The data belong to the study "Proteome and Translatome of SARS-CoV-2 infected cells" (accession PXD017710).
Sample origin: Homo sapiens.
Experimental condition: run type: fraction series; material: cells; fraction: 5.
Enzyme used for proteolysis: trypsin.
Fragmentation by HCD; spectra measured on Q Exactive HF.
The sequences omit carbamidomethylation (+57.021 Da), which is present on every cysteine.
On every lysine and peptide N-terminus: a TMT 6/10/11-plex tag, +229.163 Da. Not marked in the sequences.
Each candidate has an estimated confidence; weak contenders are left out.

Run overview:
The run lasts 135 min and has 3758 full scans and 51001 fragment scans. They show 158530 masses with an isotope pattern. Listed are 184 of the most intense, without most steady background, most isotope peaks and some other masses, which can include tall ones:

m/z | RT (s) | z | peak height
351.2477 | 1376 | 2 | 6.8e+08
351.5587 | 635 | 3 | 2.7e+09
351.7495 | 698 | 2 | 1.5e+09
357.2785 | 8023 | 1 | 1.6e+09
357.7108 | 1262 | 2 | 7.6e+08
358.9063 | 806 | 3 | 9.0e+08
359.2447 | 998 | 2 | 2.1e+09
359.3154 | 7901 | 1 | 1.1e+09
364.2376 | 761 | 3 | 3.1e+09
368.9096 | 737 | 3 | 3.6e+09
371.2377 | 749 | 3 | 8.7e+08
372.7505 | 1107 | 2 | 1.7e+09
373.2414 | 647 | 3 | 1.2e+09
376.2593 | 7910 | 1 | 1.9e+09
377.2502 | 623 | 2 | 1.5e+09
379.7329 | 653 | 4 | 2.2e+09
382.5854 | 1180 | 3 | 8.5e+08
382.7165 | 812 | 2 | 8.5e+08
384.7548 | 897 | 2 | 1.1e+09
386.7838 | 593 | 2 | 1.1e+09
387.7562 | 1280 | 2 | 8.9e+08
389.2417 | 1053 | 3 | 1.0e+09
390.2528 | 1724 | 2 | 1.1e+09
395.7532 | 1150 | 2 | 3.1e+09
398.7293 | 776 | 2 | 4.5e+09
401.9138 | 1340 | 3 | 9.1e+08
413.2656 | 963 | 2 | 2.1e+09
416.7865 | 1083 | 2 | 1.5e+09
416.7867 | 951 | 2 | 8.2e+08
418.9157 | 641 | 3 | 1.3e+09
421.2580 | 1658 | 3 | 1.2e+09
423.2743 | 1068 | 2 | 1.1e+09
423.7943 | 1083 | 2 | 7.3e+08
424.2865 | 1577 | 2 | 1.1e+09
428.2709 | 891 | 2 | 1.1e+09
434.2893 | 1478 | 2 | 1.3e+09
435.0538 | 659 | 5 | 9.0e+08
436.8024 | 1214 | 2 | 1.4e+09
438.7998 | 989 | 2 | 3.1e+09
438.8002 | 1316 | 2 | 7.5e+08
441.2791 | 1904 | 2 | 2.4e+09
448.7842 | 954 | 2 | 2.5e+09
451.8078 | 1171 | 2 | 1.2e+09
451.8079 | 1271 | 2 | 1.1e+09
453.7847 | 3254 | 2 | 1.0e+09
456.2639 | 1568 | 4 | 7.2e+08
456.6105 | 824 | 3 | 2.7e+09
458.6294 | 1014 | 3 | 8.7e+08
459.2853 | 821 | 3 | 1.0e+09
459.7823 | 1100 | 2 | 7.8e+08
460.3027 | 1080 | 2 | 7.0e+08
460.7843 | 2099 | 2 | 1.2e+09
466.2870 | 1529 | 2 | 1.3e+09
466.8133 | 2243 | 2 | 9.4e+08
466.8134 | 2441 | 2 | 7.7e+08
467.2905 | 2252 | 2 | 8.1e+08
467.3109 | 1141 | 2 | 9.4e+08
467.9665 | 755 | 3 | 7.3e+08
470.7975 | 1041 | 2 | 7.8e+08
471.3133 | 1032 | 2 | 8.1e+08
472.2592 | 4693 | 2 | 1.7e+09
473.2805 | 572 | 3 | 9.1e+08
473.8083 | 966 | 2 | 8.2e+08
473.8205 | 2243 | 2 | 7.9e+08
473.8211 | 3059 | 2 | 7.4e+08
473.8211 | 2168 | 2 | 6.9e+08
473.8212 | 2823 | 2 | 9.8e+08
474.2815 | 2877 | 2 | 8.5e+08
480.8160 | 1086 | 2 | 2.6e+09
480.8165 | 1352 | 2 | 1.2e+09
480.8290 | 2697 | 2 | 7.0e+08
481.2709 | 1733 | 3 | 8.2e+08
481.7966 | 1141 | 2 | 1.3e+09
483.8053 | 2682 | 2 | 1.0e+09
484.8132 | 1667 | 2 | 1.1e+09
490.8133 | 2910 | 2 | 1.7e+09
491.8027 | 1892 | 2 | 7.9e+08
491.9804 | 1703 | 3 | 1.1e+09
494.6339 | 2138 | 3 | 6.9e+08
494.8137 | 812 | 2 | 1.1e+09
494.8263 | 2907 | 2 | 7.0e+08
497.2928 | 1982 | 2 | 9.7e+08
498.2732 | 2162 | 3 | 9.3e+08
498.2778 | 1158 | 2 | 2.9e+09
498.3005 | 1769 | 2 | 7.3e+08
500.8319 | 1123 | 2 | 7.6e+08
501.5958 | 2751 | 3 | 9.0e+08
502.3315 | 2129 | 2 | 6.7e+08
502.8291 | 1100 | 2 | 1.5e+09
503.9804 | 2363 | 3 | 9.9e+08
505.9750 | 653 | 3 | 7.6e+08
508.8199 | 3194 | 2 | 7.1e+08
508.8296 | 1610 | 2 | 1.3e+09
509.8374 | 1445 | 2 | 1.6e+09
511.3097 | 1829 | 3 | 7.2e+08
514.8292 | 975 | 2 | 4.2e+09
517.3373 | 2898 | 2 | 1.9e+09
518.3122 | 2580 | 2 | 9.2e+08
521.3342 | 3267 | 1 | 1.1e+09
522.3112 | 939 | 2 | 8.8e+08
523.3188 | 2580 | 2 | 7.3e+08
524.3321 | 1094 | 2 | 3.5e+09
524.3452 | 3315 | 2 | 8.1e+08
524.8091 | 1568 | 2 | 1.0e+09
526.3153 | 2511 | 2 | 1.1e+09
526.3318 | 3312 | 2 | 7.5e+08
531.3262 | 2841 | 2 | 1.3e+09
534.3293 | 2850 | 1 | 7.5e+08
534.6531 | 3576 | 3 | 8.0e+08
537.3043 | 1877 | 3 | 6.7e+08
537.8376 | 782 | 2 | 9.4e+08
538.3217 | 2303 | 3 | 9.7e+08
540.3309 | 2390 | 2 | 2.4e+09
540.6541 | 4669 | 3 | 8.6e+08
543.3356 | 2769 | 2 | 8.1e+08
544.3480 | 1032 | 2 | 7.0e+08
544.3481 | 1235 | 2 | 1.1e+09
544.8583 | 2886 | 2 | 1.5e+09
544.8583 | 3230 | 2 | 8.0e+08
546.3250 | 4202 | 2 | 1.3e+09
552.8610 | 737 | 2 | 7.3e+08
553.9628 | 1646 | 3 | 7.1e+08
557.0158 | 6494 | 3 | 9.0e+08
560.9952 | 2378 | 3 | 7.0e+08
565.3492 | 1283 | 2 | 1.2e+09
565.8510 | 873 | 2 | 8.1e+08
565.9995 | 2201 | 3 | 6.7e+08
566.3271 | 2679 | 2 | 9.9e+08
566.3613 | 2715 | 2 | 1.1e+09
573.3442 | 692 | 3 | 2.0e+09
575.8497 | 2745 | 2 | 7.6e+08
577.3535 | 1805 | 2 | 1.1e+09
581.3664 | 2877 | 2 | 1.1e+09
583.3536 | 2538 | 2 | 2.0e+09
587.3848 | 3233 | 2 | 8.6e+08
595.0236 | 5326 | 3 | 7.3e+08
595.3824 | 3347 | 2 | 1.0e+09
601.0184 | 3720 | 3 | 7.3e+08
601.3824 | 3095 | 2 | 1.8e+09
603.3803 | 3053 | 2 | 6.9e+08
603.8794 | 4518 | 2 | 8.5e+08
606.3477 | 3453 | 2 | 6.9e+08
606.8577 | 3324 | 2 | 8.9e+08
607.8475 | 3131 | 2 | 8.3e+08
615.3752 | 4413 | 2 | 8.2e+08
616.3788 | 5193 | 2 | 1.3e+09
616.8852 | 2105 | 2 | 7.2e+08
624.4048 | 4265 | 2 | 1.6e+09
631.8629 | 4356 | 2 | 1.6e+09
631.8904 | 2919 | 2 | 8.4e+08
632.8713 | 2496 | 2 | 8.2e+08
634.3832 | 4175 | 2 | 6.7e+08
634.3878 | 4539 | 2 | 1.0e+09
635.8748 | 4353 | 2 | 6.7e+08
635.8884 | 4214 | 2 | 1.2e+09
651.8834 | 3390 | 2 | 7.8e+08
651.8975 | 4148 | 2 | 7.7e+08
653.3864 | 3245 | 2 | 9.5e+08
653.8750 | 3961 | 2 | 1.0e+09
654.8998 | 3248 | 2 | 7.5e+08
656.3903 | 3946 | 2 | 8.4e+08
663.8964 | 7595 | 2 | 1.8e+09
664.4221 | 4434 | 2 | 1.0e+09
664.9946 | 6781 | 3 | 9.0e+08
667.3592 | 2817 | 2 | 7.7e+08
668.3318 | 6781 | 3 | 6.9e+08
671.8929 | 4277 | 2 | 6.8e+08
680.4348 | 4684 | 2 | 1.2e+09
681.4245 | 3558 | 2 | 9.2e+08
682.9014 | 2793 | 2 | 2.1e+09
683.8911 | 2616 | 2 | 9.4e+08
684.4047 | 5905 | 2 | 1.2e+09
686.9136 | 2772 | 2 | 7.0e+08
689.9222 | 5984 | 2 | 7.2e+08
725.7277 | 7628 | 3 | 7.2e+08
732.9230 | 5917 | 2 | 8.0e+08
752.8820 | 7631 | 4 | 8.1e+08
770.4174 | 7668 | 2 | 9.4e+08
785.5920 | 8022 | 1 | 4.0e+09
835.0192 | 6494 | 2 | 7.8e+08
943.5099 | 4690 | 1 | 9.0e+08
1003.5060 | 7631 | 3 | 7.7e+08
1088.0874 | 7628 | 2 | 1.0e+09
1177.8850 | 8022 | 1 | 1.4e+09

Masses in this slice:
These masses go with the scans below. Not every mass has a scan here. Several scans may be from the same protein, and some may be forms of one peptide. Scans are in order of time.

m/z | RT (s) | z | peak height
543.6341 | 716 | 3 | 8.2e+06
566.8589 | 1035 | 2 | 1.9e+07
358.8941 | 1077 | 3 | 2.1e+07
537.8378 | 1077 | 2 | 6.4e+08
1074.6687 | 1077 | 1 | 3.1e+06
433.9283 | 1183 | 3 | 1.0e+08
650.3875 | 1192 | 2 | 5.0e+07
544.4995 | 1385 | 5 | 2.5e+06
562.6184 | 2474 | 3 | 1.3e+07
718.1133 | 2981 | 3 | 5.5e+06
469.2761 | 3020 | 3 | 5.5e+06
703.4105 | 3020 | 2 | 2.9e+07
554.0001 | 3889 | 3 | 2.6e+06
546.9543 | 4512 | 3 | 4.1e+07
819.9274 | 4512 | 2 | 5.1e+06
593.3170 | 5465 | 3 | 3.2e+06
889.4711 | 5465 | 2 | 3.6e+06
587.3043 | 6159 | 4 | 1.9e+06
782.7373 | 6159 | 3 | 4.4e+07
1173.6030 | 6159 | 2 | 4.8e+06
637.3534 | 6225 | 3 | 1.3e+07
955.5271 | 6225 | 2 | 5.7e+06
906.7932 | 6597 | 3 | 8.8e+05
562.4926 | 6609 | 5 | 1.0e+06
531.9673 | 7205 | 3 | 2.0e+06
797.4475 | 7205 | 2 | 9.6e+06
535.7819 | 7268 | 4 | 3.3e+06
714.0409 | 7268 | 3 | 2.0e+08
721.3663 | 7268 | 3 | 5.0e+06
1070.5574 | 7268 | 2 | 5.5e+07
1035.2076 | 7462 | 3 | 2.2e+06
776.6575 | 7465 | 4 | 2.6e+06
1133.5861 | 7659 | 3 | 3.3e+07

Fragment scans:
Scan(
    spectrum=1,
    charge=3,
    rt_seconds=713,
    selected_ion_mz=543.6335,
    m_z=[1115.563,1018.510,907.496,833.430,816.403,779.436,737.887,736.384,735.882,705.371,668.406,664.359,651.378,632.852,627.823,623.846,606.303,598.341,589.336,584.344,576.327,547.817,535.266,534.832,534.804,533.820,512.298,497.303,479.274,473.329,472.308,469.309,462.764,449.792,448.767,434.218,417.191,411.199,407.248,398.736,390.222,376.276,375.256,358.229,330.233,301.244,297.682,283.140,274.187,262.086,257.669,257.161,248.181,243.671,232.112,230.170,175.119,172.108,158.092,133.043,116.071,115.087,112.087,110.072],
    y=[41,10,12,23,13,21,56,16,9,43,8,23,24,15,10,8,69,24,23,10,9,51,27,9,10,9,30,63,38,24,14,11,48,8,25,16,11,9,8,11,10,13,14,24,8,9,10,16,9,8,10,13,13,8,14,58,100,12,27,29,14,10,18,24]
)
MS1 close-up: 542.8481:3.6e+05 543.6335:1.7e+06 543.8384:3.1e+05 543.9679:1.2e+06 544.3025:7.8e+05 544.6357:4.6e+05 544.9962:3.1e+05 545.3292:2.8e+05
Match: QRPGQQVATCVR
Assignment confidence: near certain
Could also be: none
Protein: Cold shock domain-containing protein E1 (CSDE1, O75534)
Fragment assignments:
- 112.087: imm R-NH3
- 133.043: imm C(cam)
- 158.092: y(1)-NH3
- 175.119: y(1)
- 230.170: intact tag
- 257.161: y(2)-NH3
- 257.669: b(2)++
- 262.086: internal TC
- 274.187: y(2)
- 283.140: internal PGQ
- 297.682: b(3)-NH3++
- 330.233: a(1)
- 358.229: b(1)
- 390.222: b(5)-NH3++
- 398.736: b(5)++
- 411.199: internal PGQQ
- 417.191: y(3)-NH3
- 434.218: y(3)
- 462.764: b(6)++
- 497.303: b(2)-NH3
- 512.298: b(7)++
- 535.266: y(4)
- 547.817: b(8)++
- 589.336: b(9)-H2O++
- 598.341: b(9)++
- 606.303: y(5)
- 627.823: y(11)-NH3++
- 651.378: b(4)-NH3
- 668.406: b(4)
- 705.371: y(6)
- 779.436: b(5)-NH3
- 816.403: y(7)-NH3
- 833.430: y(7)
- 907.496: b(6)-NH3
- 1018.510: y(9)
- 1115.563: y(10)

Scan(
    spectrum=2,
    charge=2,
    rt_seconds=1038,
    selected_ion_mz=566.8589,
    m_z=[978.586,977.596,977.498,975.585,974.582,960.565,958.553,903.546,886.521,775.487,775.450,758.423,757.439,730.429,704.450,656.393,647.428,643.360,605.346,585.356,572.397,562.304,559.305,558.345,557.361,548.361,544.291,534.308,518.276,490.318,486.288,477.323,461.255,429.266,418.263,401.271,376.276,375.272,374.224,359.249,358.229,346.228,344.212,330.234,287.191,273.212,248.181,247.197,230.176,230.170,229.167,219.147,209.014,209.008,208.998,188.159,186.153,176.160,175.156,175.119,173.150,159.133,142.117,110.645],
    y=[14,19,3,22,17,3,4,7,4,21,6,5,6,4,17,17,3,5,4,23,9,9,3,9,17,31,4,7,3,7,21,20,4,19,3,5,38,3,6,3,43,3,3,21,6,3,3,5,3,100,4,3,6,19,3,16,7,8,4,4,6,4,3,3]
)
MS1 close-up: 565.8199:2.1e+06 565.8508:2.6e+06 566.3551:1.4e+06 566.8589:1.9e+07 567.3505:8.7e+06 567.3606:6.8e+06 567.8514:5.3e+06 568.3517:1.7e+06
Match: QAGVATK
Assignment confidence: near certain
Could also be: none
Protein: Glycogen debranching enzyme (AGL, P35573)
Fragment assignments:
- 230.170: intact tag
- 330.234: a(1)
- 344.212: y(5)-NH3++
- 358.229: b(1)
- 359.249: y(1)-NH3
- 376.276: y(1)
- 401.271: a(2)
- 429.266: b(2)
- 477.323: y(2)
- 486.288: b(3)
- 548.361: y(3)
- 557.361: a(4)
- 558.345: precursor-NH3++
- 585.356: b(4)
- 647.428: y(4)
- 656.393: b(5)
- 704.450: y(5)
- 757.439: b(6)
- 775.487: y(6)

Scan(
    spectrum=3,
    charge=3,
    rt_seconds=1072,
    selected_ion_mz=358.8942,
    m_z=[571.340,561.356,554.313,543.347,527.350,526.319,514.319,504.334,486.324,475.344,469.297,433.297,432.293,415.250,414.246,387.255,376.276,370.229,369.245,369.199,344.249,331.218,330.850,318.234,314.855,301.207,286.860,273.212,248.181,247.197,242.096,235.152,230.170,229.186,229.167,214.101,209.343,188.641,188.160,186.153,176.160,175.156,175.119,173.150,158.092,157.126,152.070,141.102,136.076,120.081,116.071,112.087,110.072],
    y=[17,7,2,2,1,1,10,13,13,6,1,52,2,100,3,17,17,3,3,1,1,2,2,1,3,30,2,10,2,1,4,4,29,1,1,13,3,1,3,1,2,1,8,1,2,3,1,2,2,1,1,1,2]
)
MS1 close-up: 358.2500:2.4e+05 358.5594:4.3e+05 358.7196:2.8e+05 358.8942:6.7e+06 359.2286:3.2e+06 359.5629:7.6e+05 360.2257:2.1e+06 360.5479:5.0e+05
Match: ANVGAGK
Assignment confidence: near certain
Could also be: none
Protein: Small ribosomal subunit protein eS24 (RPS24, P62847)
Fragment assignments:
- 188.641: y(1)++
- 230.170: intact tag
- 273.212: a(1)
- 301.207: b(1)
- 376.276: y(1)
- 387.255: a(2)
- 415.250: b(2)
- 433.297: y(2)
- 486.324: a(3)
- 504.334: y(3)
- 514.319: b(3)
- 543.347: y(4)-H2O
- 554.313: b(4)-NH3
- 561.356: y(4)
- 571.340: b(4)

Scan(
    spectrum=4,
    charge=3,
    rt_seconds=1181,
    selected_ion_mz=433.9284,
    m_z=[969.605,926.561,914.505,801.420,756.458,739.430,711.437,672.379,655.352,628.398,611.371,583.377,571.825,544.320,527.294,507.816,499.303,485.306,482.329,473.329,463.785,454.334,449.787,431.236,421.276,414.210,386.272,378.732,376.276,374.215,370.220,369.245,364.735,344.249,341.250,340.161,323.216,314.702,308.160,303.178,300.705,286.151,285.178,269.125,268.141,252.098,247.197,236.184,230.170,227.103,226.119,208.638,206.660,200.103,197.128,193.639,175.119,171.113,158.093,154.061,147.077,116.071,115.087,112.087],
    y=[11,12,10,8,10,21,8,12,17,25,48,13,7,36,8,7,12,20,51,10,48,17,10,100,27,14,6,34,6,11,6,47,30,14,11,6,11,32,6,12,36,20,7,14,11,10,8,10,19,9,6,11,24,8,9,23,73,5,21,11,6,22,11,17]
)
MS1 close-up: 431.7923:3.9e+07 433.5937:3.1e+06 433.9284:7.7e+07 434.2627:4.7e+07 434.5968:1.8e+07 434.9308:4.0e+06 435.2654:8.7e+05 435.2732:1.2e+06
Match: RLEQLGAQR
Assignment confidence: near certain
Could also be: none
Protein: NADPH--cytochrome P450 reductase (POR, P16435)
Fragment assignments:
- 112.087: imm R-NH3
- 158.093: y(1)-NH3
- 171.113: internal LG
- 175.119: y(1)
- 193.639: b(1)++
- 200.103: internal AQ
- 230.170: intact tag
- 286.151: y(2)-NH3
- 303.178: y(2)
- 314.702: b(3)++
- 370.220: b(4)-NH3++
- 374.215: y(3)
- 378.732: b(4)++
- 386.272: b(1)
- 414.210: y(4)-NH3
- 431.236: y(4)
- 463.785: b(6)++
- 482.329: b(2)-NH3
- 499.303: b(7)++
- 527.294: y(5)-NH3
- 544.320: y(5)
- 611.371: b(3)-NH3
- 628.398: b(3)
- 655.352: y(6)-NH3
- 672.379: y(6)
- 739.430: b(4)-NH3
- 756.458: b(4)
- 801.420: y(7)
- 914.505: y(8)
- 926.561: b(6)

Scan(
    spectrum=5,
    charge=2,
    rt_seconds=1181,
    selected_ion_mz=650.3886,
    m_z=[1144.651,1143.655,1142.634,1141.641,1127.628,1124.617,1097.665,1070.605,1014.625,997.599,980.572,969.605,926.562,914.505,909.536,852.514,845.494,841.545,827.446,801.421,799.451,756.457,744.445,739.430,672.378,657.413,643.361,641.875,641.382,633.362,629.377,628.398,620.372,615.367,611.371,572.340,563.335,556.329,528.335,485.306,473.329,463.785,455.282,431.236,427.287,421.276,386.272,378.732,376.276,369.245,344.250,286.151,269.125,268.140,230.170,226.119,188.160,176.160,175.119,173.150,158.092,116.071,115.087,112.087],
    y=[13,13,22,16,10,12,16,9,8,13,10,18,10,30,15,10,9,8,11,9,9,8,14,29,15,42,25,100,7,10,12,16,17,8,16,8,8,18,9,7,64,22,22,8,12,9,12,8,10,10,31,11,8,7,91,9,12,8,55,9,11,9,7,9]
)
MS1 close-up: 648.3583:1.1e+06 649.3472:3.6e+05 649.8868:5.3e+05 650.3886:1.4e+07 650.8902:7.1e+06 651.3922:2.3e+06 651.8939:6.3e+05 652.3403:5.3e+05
The same neutral mass as scan 4, at another charge and at about the same time. Recurring here: scan 4's b(4)++, b(6), b(6)++, y(1), y(4), y(6), y(7) and y(8).
Match: RLEQLGAQR
Assignment confidence: near certain
Could also be: none
Protein: NADPH--cytochrome P450 reductase (POR, P16435)
Fragment assignments:
- 112.087: imm R-NH3
- 158.092: y(1)-NH3
- 175.119: y(1)
- 230.170: intact tag
- 286.151: y(2)-NH3
- 378.732: b(4)++
- 386.272: b(1)
- 431.236: y(4)
- 463.785: b(6)++
- 563.335: b(8)++
- 611.371: b(3)-NH3
- 628.398: b(3)
- 641.382: precursor-H2O++
- 641.875: precursor-NH3++
- 672.378: y(6)
- 739.430: b(4)-NH3
- 756.457: b(4)
- 801.421: y(7)
- 852.514: b(5)-NH3
- 909.536: b(6)-NH3
- 914.505: y(8)
- 926.562: b(6)
- 969.605: a(7)
- 980.572: b(7)-NH3
- 997.599: b(7)

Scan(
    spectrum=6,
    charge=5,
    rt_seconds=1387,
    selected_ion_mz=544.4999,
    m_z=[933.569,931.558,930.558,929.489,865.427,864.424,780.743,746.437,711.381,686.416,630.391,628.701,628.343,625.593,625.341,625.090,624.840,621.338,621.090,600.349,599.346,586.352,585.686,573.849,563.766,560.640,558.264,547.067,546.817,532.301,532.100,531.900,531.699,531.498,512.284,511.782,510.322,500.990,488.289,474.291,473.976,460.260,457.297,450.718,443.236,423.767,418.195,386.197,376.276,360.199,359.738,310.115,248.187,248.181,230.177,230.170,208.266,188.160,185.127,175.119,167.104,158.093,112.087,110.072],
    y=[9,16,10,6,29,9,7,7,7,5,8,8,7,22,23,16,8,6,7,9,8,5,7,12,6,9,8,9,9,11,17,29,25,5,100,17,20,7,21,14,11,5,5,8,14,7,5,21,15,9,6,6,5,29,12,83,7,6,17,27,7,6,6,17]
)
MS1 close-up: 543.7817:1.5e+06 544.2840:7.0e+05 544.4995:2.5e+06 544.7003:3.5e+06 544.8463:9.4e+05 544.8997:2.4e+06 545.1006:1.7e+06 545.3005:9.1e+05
Match: MKQEPVKPEEGRDM(ox)ANR
Assignment confidence: likely
Could also be: none
Protein: Transforming protein RhoA (RHOA, P61586), if the peptide is right
Fragment assignments:
- 112.087: imm R-NH3
- 158.093: y(1)-NH3
- 175.119: y(1)
- 230.170: intact tag
- 359.738: b(2)++
- 360.199: y(3)
- 386.197: y(7)-CH4SO++
- 418.195: y(7)++
- 423.767: b(3)++
- 443.236: y(4)-CH4SO
- 488.289: b(4)++
- 510.322: b(7)+++
- 531.699: precursor-CH4SO^5
- 531.900: precursor-CH4SO^5 M+1
- 532.100: precursor-CH4SO^5 M+2
- 532.301: precursor-CH4SO^5 M+3
- 558.264: y(5)-CH4SO
- 585.686: b(9)+++
- 586.352: b(6)++
- 628.701: b(10)+++

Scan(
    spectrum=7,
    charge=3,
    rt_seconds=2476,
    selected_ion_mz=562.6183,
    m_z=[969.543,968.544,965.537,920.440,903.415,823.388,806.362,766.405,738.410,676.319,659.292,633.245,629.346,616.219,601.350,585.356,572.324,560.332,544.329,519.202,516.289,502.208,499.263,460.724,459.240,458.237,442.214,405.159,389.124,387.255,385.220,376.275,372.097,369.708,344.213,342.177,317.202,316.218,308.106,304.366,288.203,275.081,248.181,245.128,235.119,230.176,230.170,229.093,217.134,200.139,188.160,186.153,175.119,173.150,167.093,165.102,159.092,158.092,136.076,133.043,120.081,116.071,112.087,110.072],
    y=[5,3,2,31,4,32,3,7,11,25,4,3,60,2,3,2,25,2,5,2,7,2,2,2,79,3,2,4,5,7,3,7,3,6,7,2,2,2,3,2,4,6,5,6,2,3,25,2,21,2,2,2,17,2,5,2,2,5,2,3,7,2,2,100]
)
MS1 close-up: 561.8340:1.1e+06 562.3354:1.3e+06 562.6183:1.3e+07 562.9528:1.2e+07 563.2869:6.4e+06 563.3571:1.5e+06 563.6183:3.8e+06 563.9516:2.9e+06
Match: NDLGHPFCNNLR
Assignment confidence: near certain
Could also be: none
Protein: Glycogen debranching enzyme (AGL, P35573)
Fragment assignments:
- 110.072: imm H
- 112.087: imm R-NH3
- 120.081: imm F
- 133.043: imm C(cam)
- 158.092: y(1)-NH3
- 175.119: y(1)
- 217.134: internal PF-CO
- 229.093: internal NN
- 230.170: intact tag
- 235.119: internal HP
- 245.128: internal PF
- 275.081: internal CN
- 288.203: y(2)
- 308.106: internal FC
- 316.218: a(1)
- 342.177: internal NNL
- 344.213: b(1)
- 385.220: y(3)-NH3
- 389.124: internal CNN
- 405.159: internal PFC
- 442.214: b(2)-NH3
- 459.240: b(2)
- 460.724: y(7)++
- 499.263: y(4)-NH3
- 502.208: internal CNNL
- 516.289: y(4)
- 519.202: internal PFCN
- 544.329: a(3)
- 572.324: b(3)
- 601.350: a(4)
- 629.346: b(4)
- 633.245: internal PFCNN
- 659.292: y(5)-NH3
- 676.319: y(5)
- 738.410: a(5)
- 766.405: b(5)
- 806.362: y(6)-NH3
- 823.388: y(6)
- 903.415: y(7)-NH3
- 920.440: y(7)

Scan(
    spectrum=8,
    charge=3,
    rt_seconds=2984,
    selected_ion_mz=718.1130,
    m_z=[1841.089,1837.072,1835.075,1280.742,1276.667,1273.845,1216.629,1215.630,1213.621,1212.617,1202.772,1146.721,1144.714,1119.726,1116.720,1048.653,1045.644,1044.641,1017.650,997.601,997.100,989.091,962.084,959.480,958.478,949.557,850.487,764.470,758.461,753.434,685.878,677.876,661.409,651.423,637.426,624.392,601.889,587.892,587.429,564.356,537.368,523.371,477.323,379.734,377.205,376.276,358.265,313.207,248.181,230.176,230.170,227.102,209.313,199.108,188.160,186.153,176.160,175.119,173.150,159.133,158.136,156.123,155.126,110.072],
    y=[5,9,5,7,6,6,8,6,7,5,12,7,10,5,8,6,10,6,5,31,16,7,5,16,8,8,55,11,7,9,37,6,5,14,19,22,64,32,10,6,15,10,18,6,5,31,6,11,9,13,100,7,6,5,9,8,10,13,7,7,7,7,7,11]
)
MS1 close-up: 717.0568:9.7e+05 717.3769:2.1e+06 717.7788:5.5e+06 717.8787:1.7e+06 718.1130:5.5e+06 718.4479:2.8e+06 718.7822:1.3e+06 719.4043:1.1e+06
Match: KKEEVPEFTK as its M+1 isotope
Assignment confidence: near certain
Could also be: none
Protein: NADPH--cytochrome P450 reductase (POR, P16435)
Fragment assignments:
- 230.170: intact tag
- 358.265: y(1)-H2O
- 376.276: y(1)
- 477.323: y(2)
- 537.368: b(3)++
- 587.429: b(1)
- 601.889: b(4)++
- 624.392: y(3)
- 651.423: b(5)++
- 753.434: y(4)
- 764.470: b(7)++
- 850.487: y(5)
- 949.557: y(6)
- 1202.772: b(4)

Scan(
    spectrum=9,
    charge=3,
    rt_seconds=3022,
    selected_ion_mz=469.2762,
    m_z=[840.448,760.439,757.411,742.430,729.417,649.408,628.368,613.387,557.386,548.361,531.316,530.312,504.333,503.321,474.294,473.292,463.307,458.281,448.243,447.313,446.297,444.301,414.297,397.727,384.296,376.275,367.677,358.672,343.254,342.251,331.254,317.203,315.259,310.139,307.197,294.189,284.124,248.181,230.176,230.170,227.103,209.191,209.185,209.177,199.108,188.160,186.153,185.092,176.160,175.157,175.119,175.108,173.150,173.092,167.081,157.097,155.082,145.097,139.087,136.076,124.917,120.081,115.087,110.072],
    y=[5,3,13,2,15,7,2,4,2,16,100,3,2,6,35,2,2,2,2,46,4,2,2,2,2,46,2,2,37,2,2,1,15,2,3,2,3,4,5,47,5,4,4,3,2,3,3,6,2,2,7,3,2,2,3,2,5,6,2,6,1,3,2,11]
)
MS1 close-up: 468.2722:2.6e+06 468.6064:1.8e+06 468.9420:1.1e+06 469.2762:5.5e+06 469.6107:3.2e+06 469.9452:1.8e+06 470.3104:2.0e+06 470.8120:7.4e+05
Match: LMGPETTAK
Assignment confidence: near certain
Could also be: none
Protein: Glycogen debranching enzyme (AGL, P35573)
Fragment assignments:
- 145.097: internal TA-CO
- 155.082: internal GP
- 173.092: internal TA
- 199.108: internal PE-CO
- 227.103: internal PE
- 230.170: intact tag
- 284.124: internal GPE
- 315.259: a(1)
- 343.254: b(1)
- 376.275: y(1)
- 446.297: a(2)
- 447.313: y(2)
- 474.294: b(2)
- 503.321: a(3)
- 531.316: b(3)
- 548.361: y(3)
- 628.368: b(4)
- 649.408: y(4)
- 729.417: a(5)
- 757.411: b(5)
- 760.439: y(5)-H2O
- 840.448: b(6)-H2O

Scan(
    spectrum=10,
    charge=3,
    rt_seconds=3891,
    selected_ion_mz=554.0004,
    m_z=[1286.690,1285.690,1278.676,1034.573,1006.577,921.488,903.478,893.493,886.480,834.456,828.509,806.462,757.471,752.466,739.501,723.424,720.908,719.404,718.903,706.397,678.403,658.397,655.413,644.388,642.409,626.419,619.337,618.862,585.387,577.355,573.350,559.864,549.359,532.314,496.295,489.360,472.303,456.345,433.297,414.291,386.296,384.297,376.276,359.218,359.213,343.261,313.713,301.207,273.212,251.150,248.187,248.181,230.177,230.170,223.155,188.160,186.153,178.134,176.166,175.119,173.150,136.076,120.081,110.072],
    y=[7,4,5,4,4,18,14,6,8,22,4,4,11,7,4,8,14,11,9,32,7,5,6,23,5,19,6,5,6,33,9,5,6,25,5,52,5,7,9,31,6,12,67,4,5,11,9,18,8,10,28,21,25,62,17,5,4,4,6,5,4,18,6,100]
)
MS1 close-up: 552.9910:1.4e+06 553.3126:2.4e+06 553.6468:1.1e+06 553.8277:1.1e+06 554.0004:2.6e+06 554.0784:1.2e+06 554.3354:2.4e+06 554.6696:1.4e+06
Match: ALYEQSLHIK
Assignment confidence: near certain
Could also be: none
Protein: COP9 signalosome complex subunit 2 (COPS2, P61201)
Fragment assignments:
- 110.072: imm H
- 136.076: imm Y
- 223.155: internal LH-CO
- 230.170: intact tag
- 251.150: internal LH
- 273.212: a(1)
- 301.207: b(1)
- 313.713: y(3)++
- 376.276: y(1)
- 386.296: a(2)
- 414.291: b(2)
- 489.360: y(2)
- 549.359: a(3)
- 577.355: b(3)
- 626.419: y(3)
- 678.403: a(4)
- 706.397: b(4)
- 739.501: y(4)
- 806.462: a(5)
- 834.456: b(5)
- 893.493: a(6)
- 903.478: b(6)-H2O
- 921.488: b(6)
- 1006.577: a(7)
- 1034.573: b(7)

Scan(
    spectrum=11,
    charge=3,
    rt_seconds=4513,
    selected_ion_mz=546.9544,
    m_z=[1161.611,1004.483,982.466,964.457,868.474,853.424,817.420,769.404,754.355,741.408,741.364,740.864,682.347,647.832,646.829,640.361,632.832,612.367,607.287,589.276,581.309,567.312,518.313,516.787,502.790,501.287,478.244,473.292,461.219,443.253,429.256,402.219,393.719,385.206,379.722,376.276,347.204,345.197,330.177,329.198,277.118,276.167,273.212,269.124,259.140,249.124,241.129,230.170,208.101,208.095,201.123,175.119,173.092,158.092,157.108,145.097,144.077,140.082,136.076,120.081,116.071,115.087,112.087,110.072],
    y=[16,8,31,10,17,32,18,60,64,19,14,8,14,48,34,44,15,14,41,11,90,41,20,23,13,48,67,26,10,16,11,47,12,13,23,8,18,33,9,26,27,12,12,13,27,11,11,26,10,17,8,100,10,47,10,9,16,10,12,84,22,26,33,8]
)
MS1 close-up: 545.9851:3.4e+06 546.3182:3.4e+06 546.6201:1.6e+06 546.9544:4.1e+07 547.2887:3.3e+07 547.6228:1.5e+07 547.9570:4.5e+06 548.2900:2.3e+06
Match: DGVREVFEMATR
Assignment confidence: near certain
Could also be: none
Protein: Transforming protein RhoA (RHOA, P61586)
Fragment assignments:
- 112.087: imm R-NH3
- 120.081: imm F
- 145.097: internal AT-CO
- 157.108: y(1)-H2O
- 158.092: y(1)-NH3
- 173.092: internal AT
- 175.119: y(1)
- 230.170: intact tag
- 249.124: internal FE-CO
- 259.140: y(2)-NH3
- 276.167: y(2)
- 277.118: internal FE
- 329.198: b(4)++
- 330.177: y(3)-NH3
- 345.197: b(1)
- 347.204: y(3)
- 385.206: b(5)-NH3++
- 393.719: b(5)++
- 402.219: b(2)
- 443.253: b(6)++
- 461.219: y(4)-NH3
- 473.292: a(3)
- 478.244: y(4)
- 501.287: b(3)
- 516.787: b(7)++
- 581.309: b(8)++
- 589.276: y(5)-H2O
- 607.287: y(5)
- 640.361: b(4)-NH3
- 646.829: b(9)++
- 647.832: y(11)++
- 682.347: b(10)++
- 754.355: y(6)
- 769.404: b(5)-NH3
- 853.424: y(7)
- 868.474: b(6)-NH3
- 964.457: y(8)-H2O
- 982.466: y(8)
- 1161.611: b(8)

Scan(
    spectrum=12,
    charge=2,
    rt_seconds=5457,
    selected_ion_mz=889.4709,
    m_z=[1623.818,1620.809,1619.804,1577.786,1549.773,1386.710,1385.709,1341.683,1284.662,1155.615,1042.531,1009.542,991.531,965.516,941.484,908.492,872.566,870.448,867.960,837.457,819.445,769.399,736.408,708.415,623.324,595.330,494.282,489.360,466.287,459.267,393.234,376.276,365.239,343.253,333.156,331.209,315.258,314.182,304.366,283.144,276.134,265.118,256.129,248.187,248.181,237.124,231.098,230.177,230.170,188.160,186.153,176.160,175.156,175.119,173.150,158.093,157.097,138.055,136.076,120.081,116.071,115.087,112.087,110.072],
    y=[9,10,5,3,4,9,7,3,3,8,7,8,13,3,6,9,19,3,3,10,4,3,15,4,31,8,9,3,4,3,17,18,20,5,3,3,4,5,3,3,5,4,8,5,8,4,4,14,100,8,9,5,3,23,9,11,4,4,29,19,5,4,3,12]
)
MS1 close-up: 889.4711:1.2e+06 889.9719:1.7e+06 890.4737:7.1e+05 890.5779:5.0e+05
Match: YTEITATYFQGVR
Assignment confidence: near certain
Could also be: none
Protein: Glycogen debranching enzyme (AGL, P35573)
Fragment assignments:
- 112.087: imm R-NH3
- 120.081: imm F
- 136.076: imm Y
- 157.097: internal GV
- 158.093: y(1)-NH3
- 175.119: y(1)
- 230.170: intact tag
- 231.098: internal TE
- 237.124: internal TY-CO
- 265.118: internal TY
- 276.134: internal FQ
- 314.182: y(3)-NH3
- 331.209: y(3)
- 333.156: internal FQG
- 365.239: a(1)
- 393.234: b(1)
- 459.267: y(4)
- 466.287: a(2)
- 494.282: b(2)
- 595.330: a(3)
- 623.324: b(3)
- 708.415: a(4)
- 736.408: b(4)
- 769.399: y(6)
- 819.445: b(5)-H2O
- 837.457: b(5)
- 870.448: y(7)
- 908.492: b(6)
- 941.484: y(8)
- 991.531: b(7)-H2O
- 1009.542: b(7)
- 1042.531: y(9)
- 1155.615: y(10)
- 1284.662: y(11)
- 1385.709: y(12)
- 1386.710: y(12) M+1

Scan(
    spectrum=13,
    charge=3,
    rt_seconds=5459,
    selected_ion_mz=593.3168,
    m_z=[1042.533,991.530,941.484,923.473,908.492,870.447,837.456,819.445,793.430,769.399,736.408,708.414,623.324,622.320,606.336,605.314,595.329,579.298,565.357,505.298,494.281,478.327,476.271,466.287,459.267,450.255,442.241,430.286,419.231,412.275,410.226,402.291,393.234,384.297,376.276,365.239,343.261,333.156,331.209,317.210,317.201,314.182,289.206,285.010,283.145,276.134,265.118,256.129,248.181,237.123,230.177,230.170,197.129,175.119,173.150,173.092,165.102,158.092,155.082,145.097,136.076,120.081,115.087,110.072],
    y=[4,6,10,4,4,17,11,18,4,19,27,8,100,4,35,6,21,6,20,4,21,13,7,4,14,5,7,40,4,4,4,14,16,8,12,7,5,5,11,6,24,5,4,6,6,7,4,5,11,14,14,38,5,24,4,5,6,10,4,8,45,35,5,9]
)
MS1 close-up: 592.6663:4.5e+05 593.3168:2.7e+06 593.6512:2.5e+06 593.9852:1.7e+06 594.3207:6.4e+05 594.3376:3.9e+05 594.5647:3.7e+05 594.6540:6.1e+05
The same neutral mass as scan 12, at another charge and at about the same time. Shared peaks include that scan's b(6), y(1), y(3), y(4), y(6), y(7), y(8) and y(9).
Match: YTEITATYFQGVR
Assignment confidence: near certain
Could also be: none
Protein: Glycogen debranching enzyme (AGL, P35573)
Fragment assignments:
- 120.081: imm F
- 136.076: imm Y
- 145.097: internal TA-CO
- 155.082: internal TA-H2O
- 158.092: y(1)-NH3
- 173.092: internal TA
- 175.119: y(1)
- 230.170: intact tag
- 237.123: internal TY-CO
- 265.118: internal TY
- 276.134: internal FQ
- 314.182: y(3)-NH3
- 331.209: y(3)
- 333.156: internal FQG
- 365.239: a(1)
- 393.234: b(1)
- 442.241: y(4)-NH3
- 459.267: y(4)
- 466.287: a(2)
- 476.271: b(2)-H2O
- 494.281: b(2)
- 595.329: a(3)
- 605.314: b(3)-H2O
- 606.336: y(5)
- 623.324: b(3)
- 708.414: a(4)
- 736.408: b(4)
- 769.399: y(6)
- 819.445: b(5)-H2O
- 837.456: b(5)
- 870.447: y(7)
- 908.492: b(6)
- 923.473: y(8)-H2O
- 941.484: y(8)
- 991.530: b(7)-H2O
- 1042.533: y(9)

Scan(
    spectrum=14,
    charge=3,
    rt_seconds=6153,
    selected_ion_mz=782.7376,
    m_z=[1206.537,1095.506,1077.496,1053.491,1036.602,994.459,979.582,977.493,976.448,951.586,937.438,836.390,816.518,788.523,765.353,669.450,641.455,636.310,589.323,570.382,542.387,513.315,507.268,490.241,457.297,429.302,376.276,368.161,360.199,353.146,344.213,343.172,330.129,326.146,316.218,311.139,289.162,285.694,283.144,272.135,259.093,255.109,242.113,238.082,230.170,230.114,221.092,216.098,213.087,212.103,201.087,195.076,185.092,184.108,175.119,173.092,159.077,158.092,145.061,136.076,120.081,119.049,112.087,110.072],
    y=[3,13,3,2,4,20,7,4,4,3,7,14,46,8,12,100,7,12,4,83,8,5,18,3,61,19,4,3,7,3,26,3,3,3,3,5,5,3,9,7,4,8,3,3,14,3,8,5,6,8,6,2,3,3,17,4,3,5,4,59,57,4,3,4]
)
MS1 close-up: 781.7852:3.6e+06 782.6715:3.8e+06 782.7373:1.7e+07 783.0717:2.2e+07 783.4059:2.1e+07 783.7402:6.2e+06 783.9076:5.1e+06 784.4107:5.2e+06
Match: NIIVFYGSQTGTAEEFANR
Assignment confidence: near certain
Could also be: none
Protein: NADPH--cytochrome P450 reductase (POR, P16435)
Fragment assignments:
- 112.087: imm R-NH3
- 120.081: imm F
- 136.076: imm Y
- 145.061: internal GS
- 158.092: y(1)-NH3
- 159.077: internal TG
- 173.092: internal TA
- 175.119: y(1)
- 201.087: internal AE
- 212.103: internal QT-H2O
- 216.098: internal SQ
- 221.092: internal YG
- 230.114: internal QT
- 230.170: intact tag
- 259.093: internal EE
- 272.135: y(2)-NH3
- 283.144: internal FY-CO
- 289.162: y(2)
- 311.139: internal FY
- 316.218: a(1)
- 330.129: internal AEE
- 343.172: y(3)-NH3
- 344.213: b(1)
- 360.199: y(3)
- 368.161: internal FYG
- 429.302: a(2)
- 457.297: b(2)
- 490.241: y(4)-NH3
- 507.268: y(4)
- 542.387: a(3)
- 570.382: b(3)
- 636.310: y(5)
- 641.455: a(4)
- 669.450: b(4)
- 765.353: y(6)
- 788.523: a(5)
- 816.518: b(5)
- 836.390: y(7)
- 937.438: y(8)
- 951.586: a(6)
- 976.448: y(9)-H2O
- 979.582: b(6)
- 994.459: y(9)
- 1036.602: b(7)
- 1077.496: y(10)-H2O
- 1095.506: y(10)
- 1206.537: y(11)-NH3

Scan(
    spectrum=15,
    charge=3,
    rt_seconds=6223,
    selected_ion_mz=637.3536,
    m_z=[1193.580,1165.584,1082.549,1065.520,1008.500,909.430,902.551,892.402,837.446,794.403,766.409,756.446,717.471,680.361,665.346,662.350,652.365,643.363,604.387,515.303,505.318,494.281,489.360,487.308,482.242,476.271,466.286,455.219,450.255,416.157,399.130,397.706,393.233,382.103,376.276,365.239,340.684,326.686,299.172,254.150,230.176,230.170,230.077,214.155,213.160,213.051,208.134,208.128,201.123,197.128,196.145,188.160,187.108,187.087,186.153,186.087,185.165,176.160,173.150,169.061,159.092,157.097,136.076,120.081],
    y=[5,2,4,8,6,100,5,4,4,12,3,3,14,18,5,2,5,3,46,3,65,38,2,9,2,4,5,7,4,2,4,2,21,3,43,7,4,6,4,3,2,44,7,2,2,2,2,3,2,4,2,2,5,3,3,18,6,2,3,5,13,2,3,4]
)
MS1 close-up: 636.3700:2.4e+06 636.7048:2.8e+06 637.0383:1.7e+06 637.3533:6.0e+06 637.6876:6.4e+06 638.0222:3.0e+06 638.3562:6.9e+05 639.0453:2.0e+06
Match: YTWNDVGQLVEK
Assignment confidence: near certain
Could also be: none
Protein: Glycogen debranching enzyme (AGL, P35573)
Fragment assignments:
- 136.076: imm Y
- 157.097: internal VG
- 159.092: imm W
- 185.165: internal LV-CO
- 186.087: internal GQ
- 213.160: internal LV
- 230.077: internal ND
- 230.170: intact tag
- 299.172: internal GQL
- 365.239: a(1)
- 376.276: y(1)
- 393.233: b(1)
- 416.157: internal WND
- 466.286: a(2)
- 476.271: b(2)-H2O
- 487.308: y(2)-H2O
- 494.281: b(2)
- 505.318: y(2)
- 604.387: y(3)
- 652.365: a(3)
- 662.350: b(3)-H2O
- 680.361: b(3)
- 717.471: y(4)
- 766.409: a(4)
- 794.403: b(4)
- 892.402: b(5)-NH3
- 902.551: y(6)
- 909.430: b(5)
- 1008.500: b(6)
- 1065.520: b(7)
- 1165.584: a(8)
- 1193.580: b(8)

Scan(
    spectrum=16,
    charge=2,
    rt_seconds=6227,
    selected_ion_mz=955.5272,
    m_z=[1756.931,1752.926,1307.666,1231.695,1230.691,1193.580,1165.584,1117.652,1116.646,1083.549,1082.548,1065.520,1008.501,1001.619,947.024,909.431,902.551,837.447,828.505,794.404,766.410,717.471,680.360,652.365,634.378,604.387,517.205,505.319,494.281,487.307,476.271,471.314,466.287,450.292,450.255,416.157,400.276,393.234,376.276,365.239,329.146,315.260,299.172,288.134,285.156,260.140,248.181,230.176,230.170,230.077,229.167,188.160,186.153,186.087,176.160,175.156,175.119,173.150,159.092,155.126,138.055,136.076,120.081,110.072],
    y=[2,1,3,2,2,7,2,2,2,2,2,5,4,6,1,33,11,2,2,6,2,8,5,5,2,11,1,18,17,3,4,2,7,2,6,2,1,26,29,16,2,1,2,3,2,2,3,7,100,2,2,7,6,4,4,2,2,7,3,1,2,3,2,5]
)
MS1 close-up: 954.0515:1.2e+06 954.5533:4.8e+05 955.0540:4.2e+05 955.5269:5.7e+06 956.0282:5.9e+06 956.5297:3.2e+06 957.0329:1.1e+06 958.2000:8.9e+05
Same neutral mass as scan 15, at another charge and at about the same time. Shared peaks include scan 15's b(6), b(7), b(8), y(1), y(2), y(3), y(4) and y(6).
Match: YTWNDVGQLVEK
Assignment confidence: near certain
Could also be: none
Protein: Glycogen debranching enzyme (AGL, P35573)
Fragment assignments:
- 136.076: imm Y
- 159.092: imm W
- 186.087: internal GQ
- 230.077: internal ND
- 230.170: intact tag
- 260.140: internal TW-CO
- 285.156: internal VGQ
- 288.134: internal TW
- 299.172: internal GQL
- 329.146: internal NDV
- 365.239: a(1)
- 376.276: y(1)
- 393.234: b(1)
- 416.157: internal WND
- 466.287: a(2)
- 476.271: b(2)-H2O
- 487.307: y(2)-H2O
- 494.281: b(2)
- 505.319: y(2)
- 517.205: internal TWND
- 604.387: y(3)
- 652.365: a(3)
- 680.360: b(3)
- 717.471: y(4)
- 766.410: a(4)
- 794.404: b(4)
- 828.505: y(5)-NH3
- 902.551: y(6)
- 909.431: b(5)
- 1001.619: y(7)
- 1008.501: b(6)
- 1065.520: b(7)
- 1116.646: y(8)
- 1117.652: y(8) M+1
- 1165.584: a(8)
- 1193.580: b(8)
- 1230.691: y(9)
- 1231.695: y(9) M+1

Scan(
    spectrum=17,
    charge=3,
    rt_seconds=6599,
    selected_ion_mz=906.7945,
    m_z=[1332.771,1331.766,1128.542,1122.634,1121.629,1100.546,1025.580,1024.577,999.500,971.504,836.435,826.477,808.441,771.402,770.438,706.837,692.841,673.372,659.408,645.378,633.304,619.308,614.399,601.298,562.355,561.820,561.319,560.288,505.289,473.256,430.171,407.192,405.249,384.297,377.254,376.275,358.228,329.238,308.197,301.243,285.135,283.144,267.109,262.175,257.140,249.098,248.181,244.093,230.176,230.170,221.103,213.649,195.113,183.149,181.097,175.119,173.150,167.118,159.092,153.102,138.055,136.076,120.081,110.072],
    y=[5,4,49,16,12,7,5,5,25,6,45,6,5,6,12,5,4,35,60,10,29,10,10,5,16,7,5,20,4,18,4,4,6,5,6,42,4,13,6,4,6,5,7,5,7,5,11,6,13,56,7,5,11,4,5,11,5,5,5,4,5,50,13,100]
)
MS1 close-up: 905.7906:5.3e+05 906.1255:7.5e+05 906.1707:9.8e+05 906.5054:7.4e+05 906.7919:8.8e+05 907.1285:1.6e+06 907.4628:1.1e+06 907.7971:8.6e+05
Match: QDSIYYEHFYNELQPWK
Assignment confidence: near certain
Could also be: none
Protein: Protein O-glucosyltransferase 2 (POGLUT2, Q6UW63)
Fragment assignments:
- 110.072: imm H
- 120.081: imm F
- 136.076: imm Y
- 159.092: imm W
- 230.170: intact tag
- 244.093: internal NE
- 249.098: internal EH-H2O
- 257.140: internal HF-CO
- 267.109: internal EH
- 285.135: internal HF
- 358.228: b(1)
- 376.275: y(1)
- 430.171: internal YEH
- 473.256: b(2)
- 560.288: b(3)
- 562.355: y(2)
- 633.304: b(8)++
- 645.378: a(4)
- 659.408: y(3)
- 673.372: b(4)
- 706.837: b(9)++
- 770.438: y(4)-NH3
- 808.441: a(5)
- 836.435: b(5)
- 971.504: a(6)
- 999.500: b(6)
- 1100.546: a(7)
- 1128.542: b(7)

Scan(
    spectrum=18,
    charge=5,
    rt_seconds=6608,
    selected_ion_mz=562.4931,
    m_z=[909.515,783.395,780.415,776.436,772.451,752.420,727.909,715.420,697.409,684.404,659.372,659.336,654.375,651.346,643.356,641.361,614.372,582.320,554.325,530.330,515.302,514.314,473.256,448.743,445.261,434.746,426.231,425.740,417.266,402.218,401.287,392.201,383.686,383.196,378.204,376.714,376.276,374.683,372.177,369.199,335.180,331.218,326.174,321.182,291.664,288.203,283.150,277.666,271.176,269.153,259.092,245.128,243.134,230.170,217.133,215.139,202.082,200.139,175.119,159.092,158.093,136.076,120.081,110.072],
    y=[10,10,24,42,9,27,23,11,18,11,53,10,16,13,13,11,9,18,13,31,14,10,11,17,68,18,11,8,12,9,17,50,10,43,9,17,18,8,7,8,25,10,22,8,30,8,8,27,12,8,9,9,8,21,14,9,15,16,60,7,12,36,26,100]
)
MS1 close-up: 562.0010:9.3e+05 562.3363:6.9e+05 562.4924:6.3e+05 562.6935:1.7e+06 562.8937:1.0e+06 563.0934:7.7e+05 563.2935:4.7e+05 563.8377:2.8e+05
Match: TNHSNIMDDPFIREHIEELLR
Assignment confidence: near certain
Could also be: none
Protein: COP9 signalosome complex subunit 2 (COPS2, P61201)
Fragment assignments:
- 110.072: imm H
- 120.081: imm F
- 158.093: y(1)-NH3
- 175.119: y(1)
- 202.082: internal SN
- 215.139: internal IE-CO
- 217.133: internal PF-CO
- 230.170: intact tag
- 243.134: internal IE
- 245.128: internal PF
- 259.092: internal EE
- 271.176: y(2)-NH3
- 283.150: b(3)-NH3++
- 288.203: y(2)
- 291.664: b(3)++
- 321.182: y(5)-H2O++
- 326.174: b(4)-H2O++
- 331.218: b(1)
- 335.180: b(4)++
- 372.177: internal IEE
- 383.196: b(5)-H2O++
- 383.686: b(5)-NH3++
- 392.201: b(5)++
- 401.287: y(3)
- 417.266: a(2)
- 445.261: b(2)
- 448.743: b(6)++
- 514.314: internal PFIR
- 530.330: y(4)
- 554.325: a(3)
- 582.320: b(3)
- 641.361: y(5)-H2O
- 643.356: internal PFIRE
- 651.346: b(4)-H2O
- 654.375: y(10)++
- 659.372: y(5)
- 727.909: y(11)++
- 772.451: y(6)
- 776.436: y(12)++
- 780.415: internal PFIREH
- 783.395: b(5)
- 909.515: y(7)

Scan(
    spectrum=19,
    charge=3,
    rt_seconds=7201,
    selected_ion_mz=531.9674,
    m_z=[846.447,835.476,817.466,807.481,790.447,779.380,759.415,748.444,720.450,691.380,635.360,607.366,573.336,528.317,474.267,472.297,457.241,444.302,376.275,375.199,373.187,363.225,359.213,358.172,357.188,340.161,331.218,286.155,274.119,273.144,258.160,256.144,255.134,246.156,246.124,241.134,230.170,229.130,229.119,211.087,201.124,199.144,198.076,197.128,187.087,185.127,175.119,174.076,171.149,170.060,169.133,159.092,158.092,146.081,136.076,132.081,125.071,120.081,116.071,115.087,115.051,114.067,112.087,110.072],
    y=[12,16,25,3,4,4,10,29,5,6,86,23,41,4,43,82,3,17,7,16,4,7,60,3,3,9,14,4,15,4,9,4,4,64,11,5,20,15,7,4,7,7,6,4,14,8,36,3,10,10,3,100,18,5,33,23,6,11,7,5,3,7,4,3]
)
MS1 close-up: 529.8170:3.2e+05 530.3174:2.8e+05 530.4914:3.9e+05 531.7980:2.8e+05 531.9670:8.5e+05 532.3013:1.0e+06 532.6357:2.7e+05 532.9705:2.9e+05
Match: ELYLSWVVEAR
Assignment confidence: near certain
Could also be: none
Protein: NADPH--cytochrome P450 reductase (POR, P16435)
Fragment assignments:
- 112.087: imm R-NH3
- 136.076: imm Y
- 158.092: y(1)-NH3
- 159.092: imm W
- 171.149: internal VV-CO
- 175.119: y(1)
- 199.144: internal VV
- 201.124: internal LS
- 229.119: internal VE
- 229.130: y(2)-NH3
- 230.170: intact tag
- 246.124: internal SW-CO
- 246.156: y(2)
- 258.160: internal WV-CO
- 274.119: internal SW
- 286.155: internal WV
- 331.218: a(1)
- 357.188: y(3)-H2O
- 358.172: y(3)-NH3
- 359.213: b(1)
- 373.187: internal SWV
- 375.199: y(3)
- 444.302: a(2)
- 457.241: y(4)-NH3
- 472.297: b(2)
- 474.267: y(4)
- 573.336: y(5)
- 607.366: a(3)
- 635.360: b(3)
- 720.450: a(4)
- 748.444: b(4)
- 759.415: y(6)
- 807.481: a(5)
- 817.466: b(5)-H2O
- 835.476: b(5)
- 846.447: y(7)

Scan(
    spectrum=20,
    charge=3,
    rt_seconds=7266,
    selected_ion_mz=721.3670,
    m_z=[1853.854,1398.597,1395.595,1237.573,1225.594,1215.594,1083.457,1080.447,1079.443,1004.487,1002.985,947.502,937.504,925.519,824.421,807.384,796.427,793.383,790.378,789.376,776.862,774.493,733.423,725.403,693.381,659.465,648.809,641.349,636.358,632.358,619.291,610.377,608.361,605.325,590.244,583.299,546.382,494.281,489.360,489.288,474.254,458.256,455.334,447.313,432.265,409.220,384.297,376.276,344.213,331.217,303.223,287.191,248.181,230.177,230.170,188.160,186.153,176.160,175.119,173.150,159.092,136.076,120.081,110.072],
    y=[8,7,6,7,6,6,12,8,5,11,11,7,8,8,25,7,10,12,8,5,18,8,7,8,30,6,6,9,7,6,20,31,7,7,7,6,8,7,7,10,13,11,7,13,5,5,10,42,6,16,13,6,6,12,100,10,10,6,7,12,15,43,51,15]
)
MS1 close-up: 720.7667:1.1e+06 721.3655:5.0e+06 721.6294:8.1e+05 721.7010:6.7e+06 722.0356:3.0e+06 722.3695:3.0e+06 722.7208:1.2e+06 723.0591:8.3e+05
Match: TTGFGMIYDSLDYAK plus a sodium ion in place of a proton (+21.982 Da), site not determined
Assignment confidence: very likely
Could also be: none
Protein: Small ribosomal subunit protein eS24 (RPS24, P62847)
Fragment assignments:
- 120.081: imm F
- 136.076: imm Y
- 230.170: intact tag
- 303.223: a(1)
- 331.217: b(1)
- 376.276: y(1)
- 432.265: b(2)
- 447.313: y(2)
- 489.288: b(3)
- 608.361: a(4)
- 610.377: y(3)
- 636.358: b(4)
- 693.381: b(5)
- 725.403: y(4)
- 796.427: a(6)
- 824.421: b(6)
- 925.519: y(6)
- 937.504: b(7)
- 1225.594: y(8)
- 1237.573: b(9)

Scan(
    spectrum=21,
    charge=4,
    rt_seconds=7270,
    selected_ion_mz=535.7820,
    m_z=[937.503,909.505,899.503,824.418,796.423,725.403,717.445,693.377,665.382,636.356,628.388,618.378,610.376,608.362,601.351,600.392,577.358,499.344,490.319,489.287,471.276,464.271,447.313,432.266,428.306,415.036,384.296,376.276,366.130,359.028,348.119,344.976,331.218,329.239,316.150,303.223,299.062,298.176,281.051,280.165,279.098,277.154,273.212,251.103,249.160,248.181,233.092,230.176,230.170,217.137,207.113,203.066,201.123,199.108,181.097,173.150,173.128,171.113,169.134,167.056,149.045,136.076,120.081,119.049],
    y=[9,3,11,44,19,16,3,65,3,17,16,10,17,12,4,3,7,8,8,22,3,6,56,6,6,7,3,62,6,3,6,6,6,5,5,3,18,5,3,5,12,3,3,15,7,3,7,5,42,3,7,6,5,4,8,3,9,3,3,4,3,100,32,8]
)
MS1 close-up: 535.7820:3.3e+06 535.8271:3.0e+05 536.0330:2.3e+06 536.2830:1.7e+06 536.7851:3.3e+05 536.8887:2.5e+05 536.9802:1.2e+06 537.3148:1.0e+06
Against scan 20, this peptide measures about 21.98 Da lighter. Shared peaks include scan 20's b(4), b(5), b(6), b(7), y(1), y(2), y(3) and y(4).
Match: TTGFGMIYDSLDYAK
Assignment confidence: near certain
Could also be: none
Protein: Small ribosomal subunit protein eS24 (RPS24, P62847)
Fragment assignments:
- 120.081: imm F
- 136.076: imm Y
- 173.128: internal SL-CO
- 201.123: internal SL
- 203.066: internal DS
- 230.170: intact tag
- 249.160: internal IY-CO
- 251.103: internal YD-CO
- 277.154: internal IY
- 279.098: internal YD
- 303.223: a(1)
- 316.150: internal DSL
- 331.218: b(1)
- 348.119: internal YDS-H2O
- 366.130: internal YDS
- 376.276: y(1)
- 432.266: b(2)
- 447.313: y(2)
- 471.276: b(3)-H2O
- 489.287: b(3)
- 608.362: a(4)
- 610.376: y(3)
- 636.356: b(4)
- 665.382: a(5)
- 693.377: b(5)
- 725.403: y(4)
- 796.423: a(6)
- 824.418: b(6)
- 909.505: a(7)
- 937.503: b(7)

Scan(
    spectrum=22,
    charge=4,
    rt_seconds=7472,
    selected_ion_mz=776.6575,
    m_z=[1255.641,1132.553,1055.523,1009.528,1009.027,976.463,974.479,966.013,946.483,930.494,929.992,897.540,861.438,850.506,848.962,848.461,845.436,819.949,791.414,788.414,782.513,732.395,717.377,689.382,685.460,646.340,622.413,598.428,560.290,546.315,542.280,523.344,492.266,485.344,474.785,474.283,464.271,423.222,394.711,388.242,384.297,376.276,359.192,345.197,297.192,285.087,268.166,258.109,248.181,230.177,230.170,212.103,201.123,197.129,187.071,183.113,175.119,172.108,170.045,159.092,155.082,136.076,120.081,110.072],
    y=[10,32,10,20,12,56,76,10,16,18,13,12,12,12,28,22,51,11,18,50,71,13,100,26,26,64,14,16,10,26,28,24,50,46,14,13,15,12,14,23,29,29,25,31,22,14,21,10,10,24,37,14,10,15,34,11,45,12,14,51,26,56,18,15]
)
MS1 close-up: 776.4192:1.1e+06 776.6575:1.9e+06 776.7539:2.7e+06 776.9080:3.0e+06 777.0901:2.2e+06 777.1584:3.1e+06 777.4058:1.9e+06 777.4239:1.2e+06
Match: DFPGAAGEISAYGPGLVSIAVVQDGDGRR
Assignment confidence: near certain
Could also be: none
Protein: Band 4.1-like protein 2 (EPB41L2, O43491)
Fragment assignments:
- 120.081: imm F
- 136.076: imm Y
- 155.082: internal PG
- 175.119: y(1)
- 183.113: internal IS-H2O
- 187.071: internal GE
- 201.123: internal IS
- 212.103: internal GPG
- 230.170: intact tag
- 258.109: internal AGE
- 268.166: internal PGL
- 345.197: b(1)
- 388.242: y(3)
- 464.271: a(2)
- 492.266: b(2)
- 542.280: y(5)-H2O
- 560.290: y(5)
- 646.340: b(4)
- 689.382: a(5)
- 717.377: b(5)
- 788.414: b(6)
- 819.949: y(16)++
- 845.436: b(7)
- 848.461: y(17)++
- 848.962: y(17)++ M+1
- 929.992: y(18)++
- 930.494: y(18)++ M+1
- 946.483: a(8)
- 974.479: b(8)
- 1009.027: y(20)++
- 1009.528: y(20)++ M+1
- 1055.523: y(10)-NH3
- 1255.641: y(12)-NH3

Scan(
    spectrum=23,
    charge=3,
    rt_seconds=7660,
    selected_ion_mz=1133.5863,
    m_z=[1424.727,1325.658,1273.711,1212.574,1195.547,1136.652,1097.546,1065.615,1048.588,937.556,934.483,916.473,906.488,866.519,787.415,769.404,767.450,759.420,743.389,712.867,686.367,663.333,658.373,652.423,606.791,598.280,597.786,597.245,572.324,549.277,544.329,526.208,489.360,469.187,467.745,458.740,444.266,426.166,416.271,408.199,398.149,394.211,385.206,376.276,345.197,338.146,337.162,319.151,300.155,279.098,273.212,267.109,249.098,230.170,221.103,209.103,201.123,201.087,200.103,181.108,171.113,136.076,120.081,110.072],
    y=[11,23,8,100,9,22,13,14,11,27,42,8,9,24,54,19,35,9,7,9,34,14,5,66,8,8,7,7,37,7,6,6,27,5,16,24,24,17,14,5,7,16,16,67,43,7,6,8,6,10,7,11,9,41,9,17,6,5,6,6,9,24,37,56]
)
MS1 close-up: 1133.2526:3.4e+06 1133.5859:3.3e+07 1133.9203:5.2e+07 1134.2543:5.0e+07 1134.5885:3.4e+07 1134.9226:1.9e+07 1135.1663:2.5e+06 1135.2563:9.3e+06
Match: DVQNTFYDIVAELGAMEHAQAVDYIK
Assignment confidence: near certain
Could also be: none
Protein: NADPH--cytochrome P450 reductase (POR, P16435)
Fragment assignments:
- 110.072: imm H
- 120.081: imm F
- 136.076: imm Y
- 171.113: internal VA
- 181.108: internal HA-CO
- 200.103: internal AQ
- 201.087: internal AE
- 209.103: internal HA
- 230.170: intact tag
- 249.098: internal EH-H2O
- 267.109: internal EH
- 279.098: internal YD
- 300.155: internal VAE
- 337.162: internal HAQ
- 338.146: internal EHA
- 345.197: b(1)
- 376.276: y(1)
- 398.149: internal MEH
- 408.199: internal HAQA
- 416.271: a(2)
- 426.166: internal FYD
- 444.266: b(2)
- 469.187: internal AMEH
- 489.360: y(2)
- 544.329: a(3)
- 572.324: b(3)
- 652.423: y(3)
- 658.373: a(4)
- 686.367: b(4)
- 759.420: a(5)
- 767.450: y(4)
- 769.404: b(5)-H2O
- 787.415: b(5)
- 866.519: y(5)
- 906.488: a(6)
- 916.473: b(6)-H2O
- 934.483: b(6)
- 937.556: y(6)
- 1048.588: y(7)-NH3
- 1065.615: y(7)
- 1097.546: b(7)
- 1136.652: y(8)
- 1195.547: b(8)-NH3
- 1212.574: b(8)
- 1273.711: y(9)
- 1325.658: b(9)
- 1424.727: b(10)

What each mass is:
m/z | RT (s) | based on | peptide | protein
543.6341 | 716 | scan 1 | QRPGQQVATCVR | CSDE1
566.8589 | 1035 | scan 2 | QAGVATK | AGL
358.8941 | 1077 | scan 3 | ANVGAGK | RPS24
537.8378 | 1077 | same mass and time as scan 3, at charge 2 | ANVGAGK | RPS24
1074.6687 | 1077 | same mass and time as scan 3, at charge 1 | ANVGAGK | RPS24
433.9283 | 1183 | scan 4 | RLEQLGAQR | POR
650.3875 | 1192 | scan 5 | RLEQLGAQR | POR
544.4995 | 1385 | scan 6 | MKQEPVKPEEGRDM(ox)ANR (uncertain) | RHOA, if the peptide is right
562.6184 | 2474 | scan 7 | NDLGHPFCNNLR | AGL
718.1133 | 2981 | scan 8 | KKEEVPEFTK as its M+1 isotope | POR
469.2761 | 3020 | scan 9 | LMGPETTAK | AGL
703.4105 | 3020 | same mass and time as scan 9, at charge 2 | LMGPETTAK | AGL
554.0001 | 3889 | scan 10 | ALYEQSLHIK | COPS2
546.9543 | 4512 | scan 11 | DGVREVFEMATR | RHOA
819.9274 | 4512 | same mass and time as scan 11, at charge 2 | DGVREVFEMATR | RHOA
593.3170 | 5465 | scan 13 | YTEITATYFQGVR | AGL
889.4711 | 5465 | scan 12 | YTEITATYFQGVR | AGL
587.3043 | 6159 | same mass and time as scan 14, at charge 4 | NIIVFYGSQTGTAEEFANR | POR
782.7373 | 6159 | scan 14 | NIIVFYGSQTGTAEEFANR | POR
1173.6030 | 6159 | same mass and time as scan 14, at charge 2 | NIIVFYGSQTGTAEEFANR | POR
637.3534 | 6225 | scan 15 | YTWNDVGQLVEK | AGL
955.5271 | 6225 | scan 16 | YTWNDVGQLVEK | AGL
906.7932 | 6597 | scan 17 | QDSIYYEHFYNELQPWK | POGLUT2
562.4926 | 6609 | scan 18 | TNHSNIMDDPFIREHIEELLR | COPS2
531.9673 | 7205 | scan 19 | ELYLSWVVEAR | POR
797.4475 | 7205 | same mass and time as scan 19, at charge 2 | ELYLSWVVEAR | POR
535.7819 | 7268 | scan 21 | TTGFGMIYDSLDYAK | RPS24
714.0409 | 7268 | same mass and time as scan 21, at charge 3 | TTGFGMIYDSLDYAK | RPS24
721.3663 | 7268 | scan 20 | TTGFGMIYDSLDYAK + a sodium ion in place of a proton (+21.982 Da) (site open) | RPS24
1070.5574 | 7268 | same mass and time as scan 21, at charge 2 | TTGFGMIYDSLDYAK | RPS24
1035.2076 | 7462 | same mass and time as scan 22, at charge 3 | DFPGAAGEISAYGPGLVSIAVVQDGDGRR | EPB41L2
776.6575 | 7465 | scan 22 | DFPGAAGEISAYGPGLVSIAVVQDGDGRR | EPB41L2
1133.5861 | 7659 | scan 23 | DVQNTFYDIVAELGAMEHAQAVDYIK | POR

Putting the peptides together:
- Scans 2, 7, 9, 12, 13, 15 and 16: 5 peptides of Glycogen debranching enzyme (AGL, P35573). These scans cover residues 192-203, 512-524, 820-826, 950-961 and 1468-1476 of its 1532 residues.
- Scans 3, 20 and 21: 2 peptides of Small ribosomal subunit protein eS24 (RPS24, P62847). These scans cover residues 69-83 and 123-129 of its 133 residues.
- Scans 4, 5, 8, 14, 19 and 23: 5 peptides of NADPH--cytochrome P450 reductase (POR, P16435). These scans cover residues 47-56, 79-97, 191-199, 414-424 and 638-663 of its 677 residues.
- Scans 10 and 18: 2 peptides of COP9 signalosome complex subunit 2 (COPS2, P61201). These scans cover residues 216-225 and 332-352 of its 443 residues.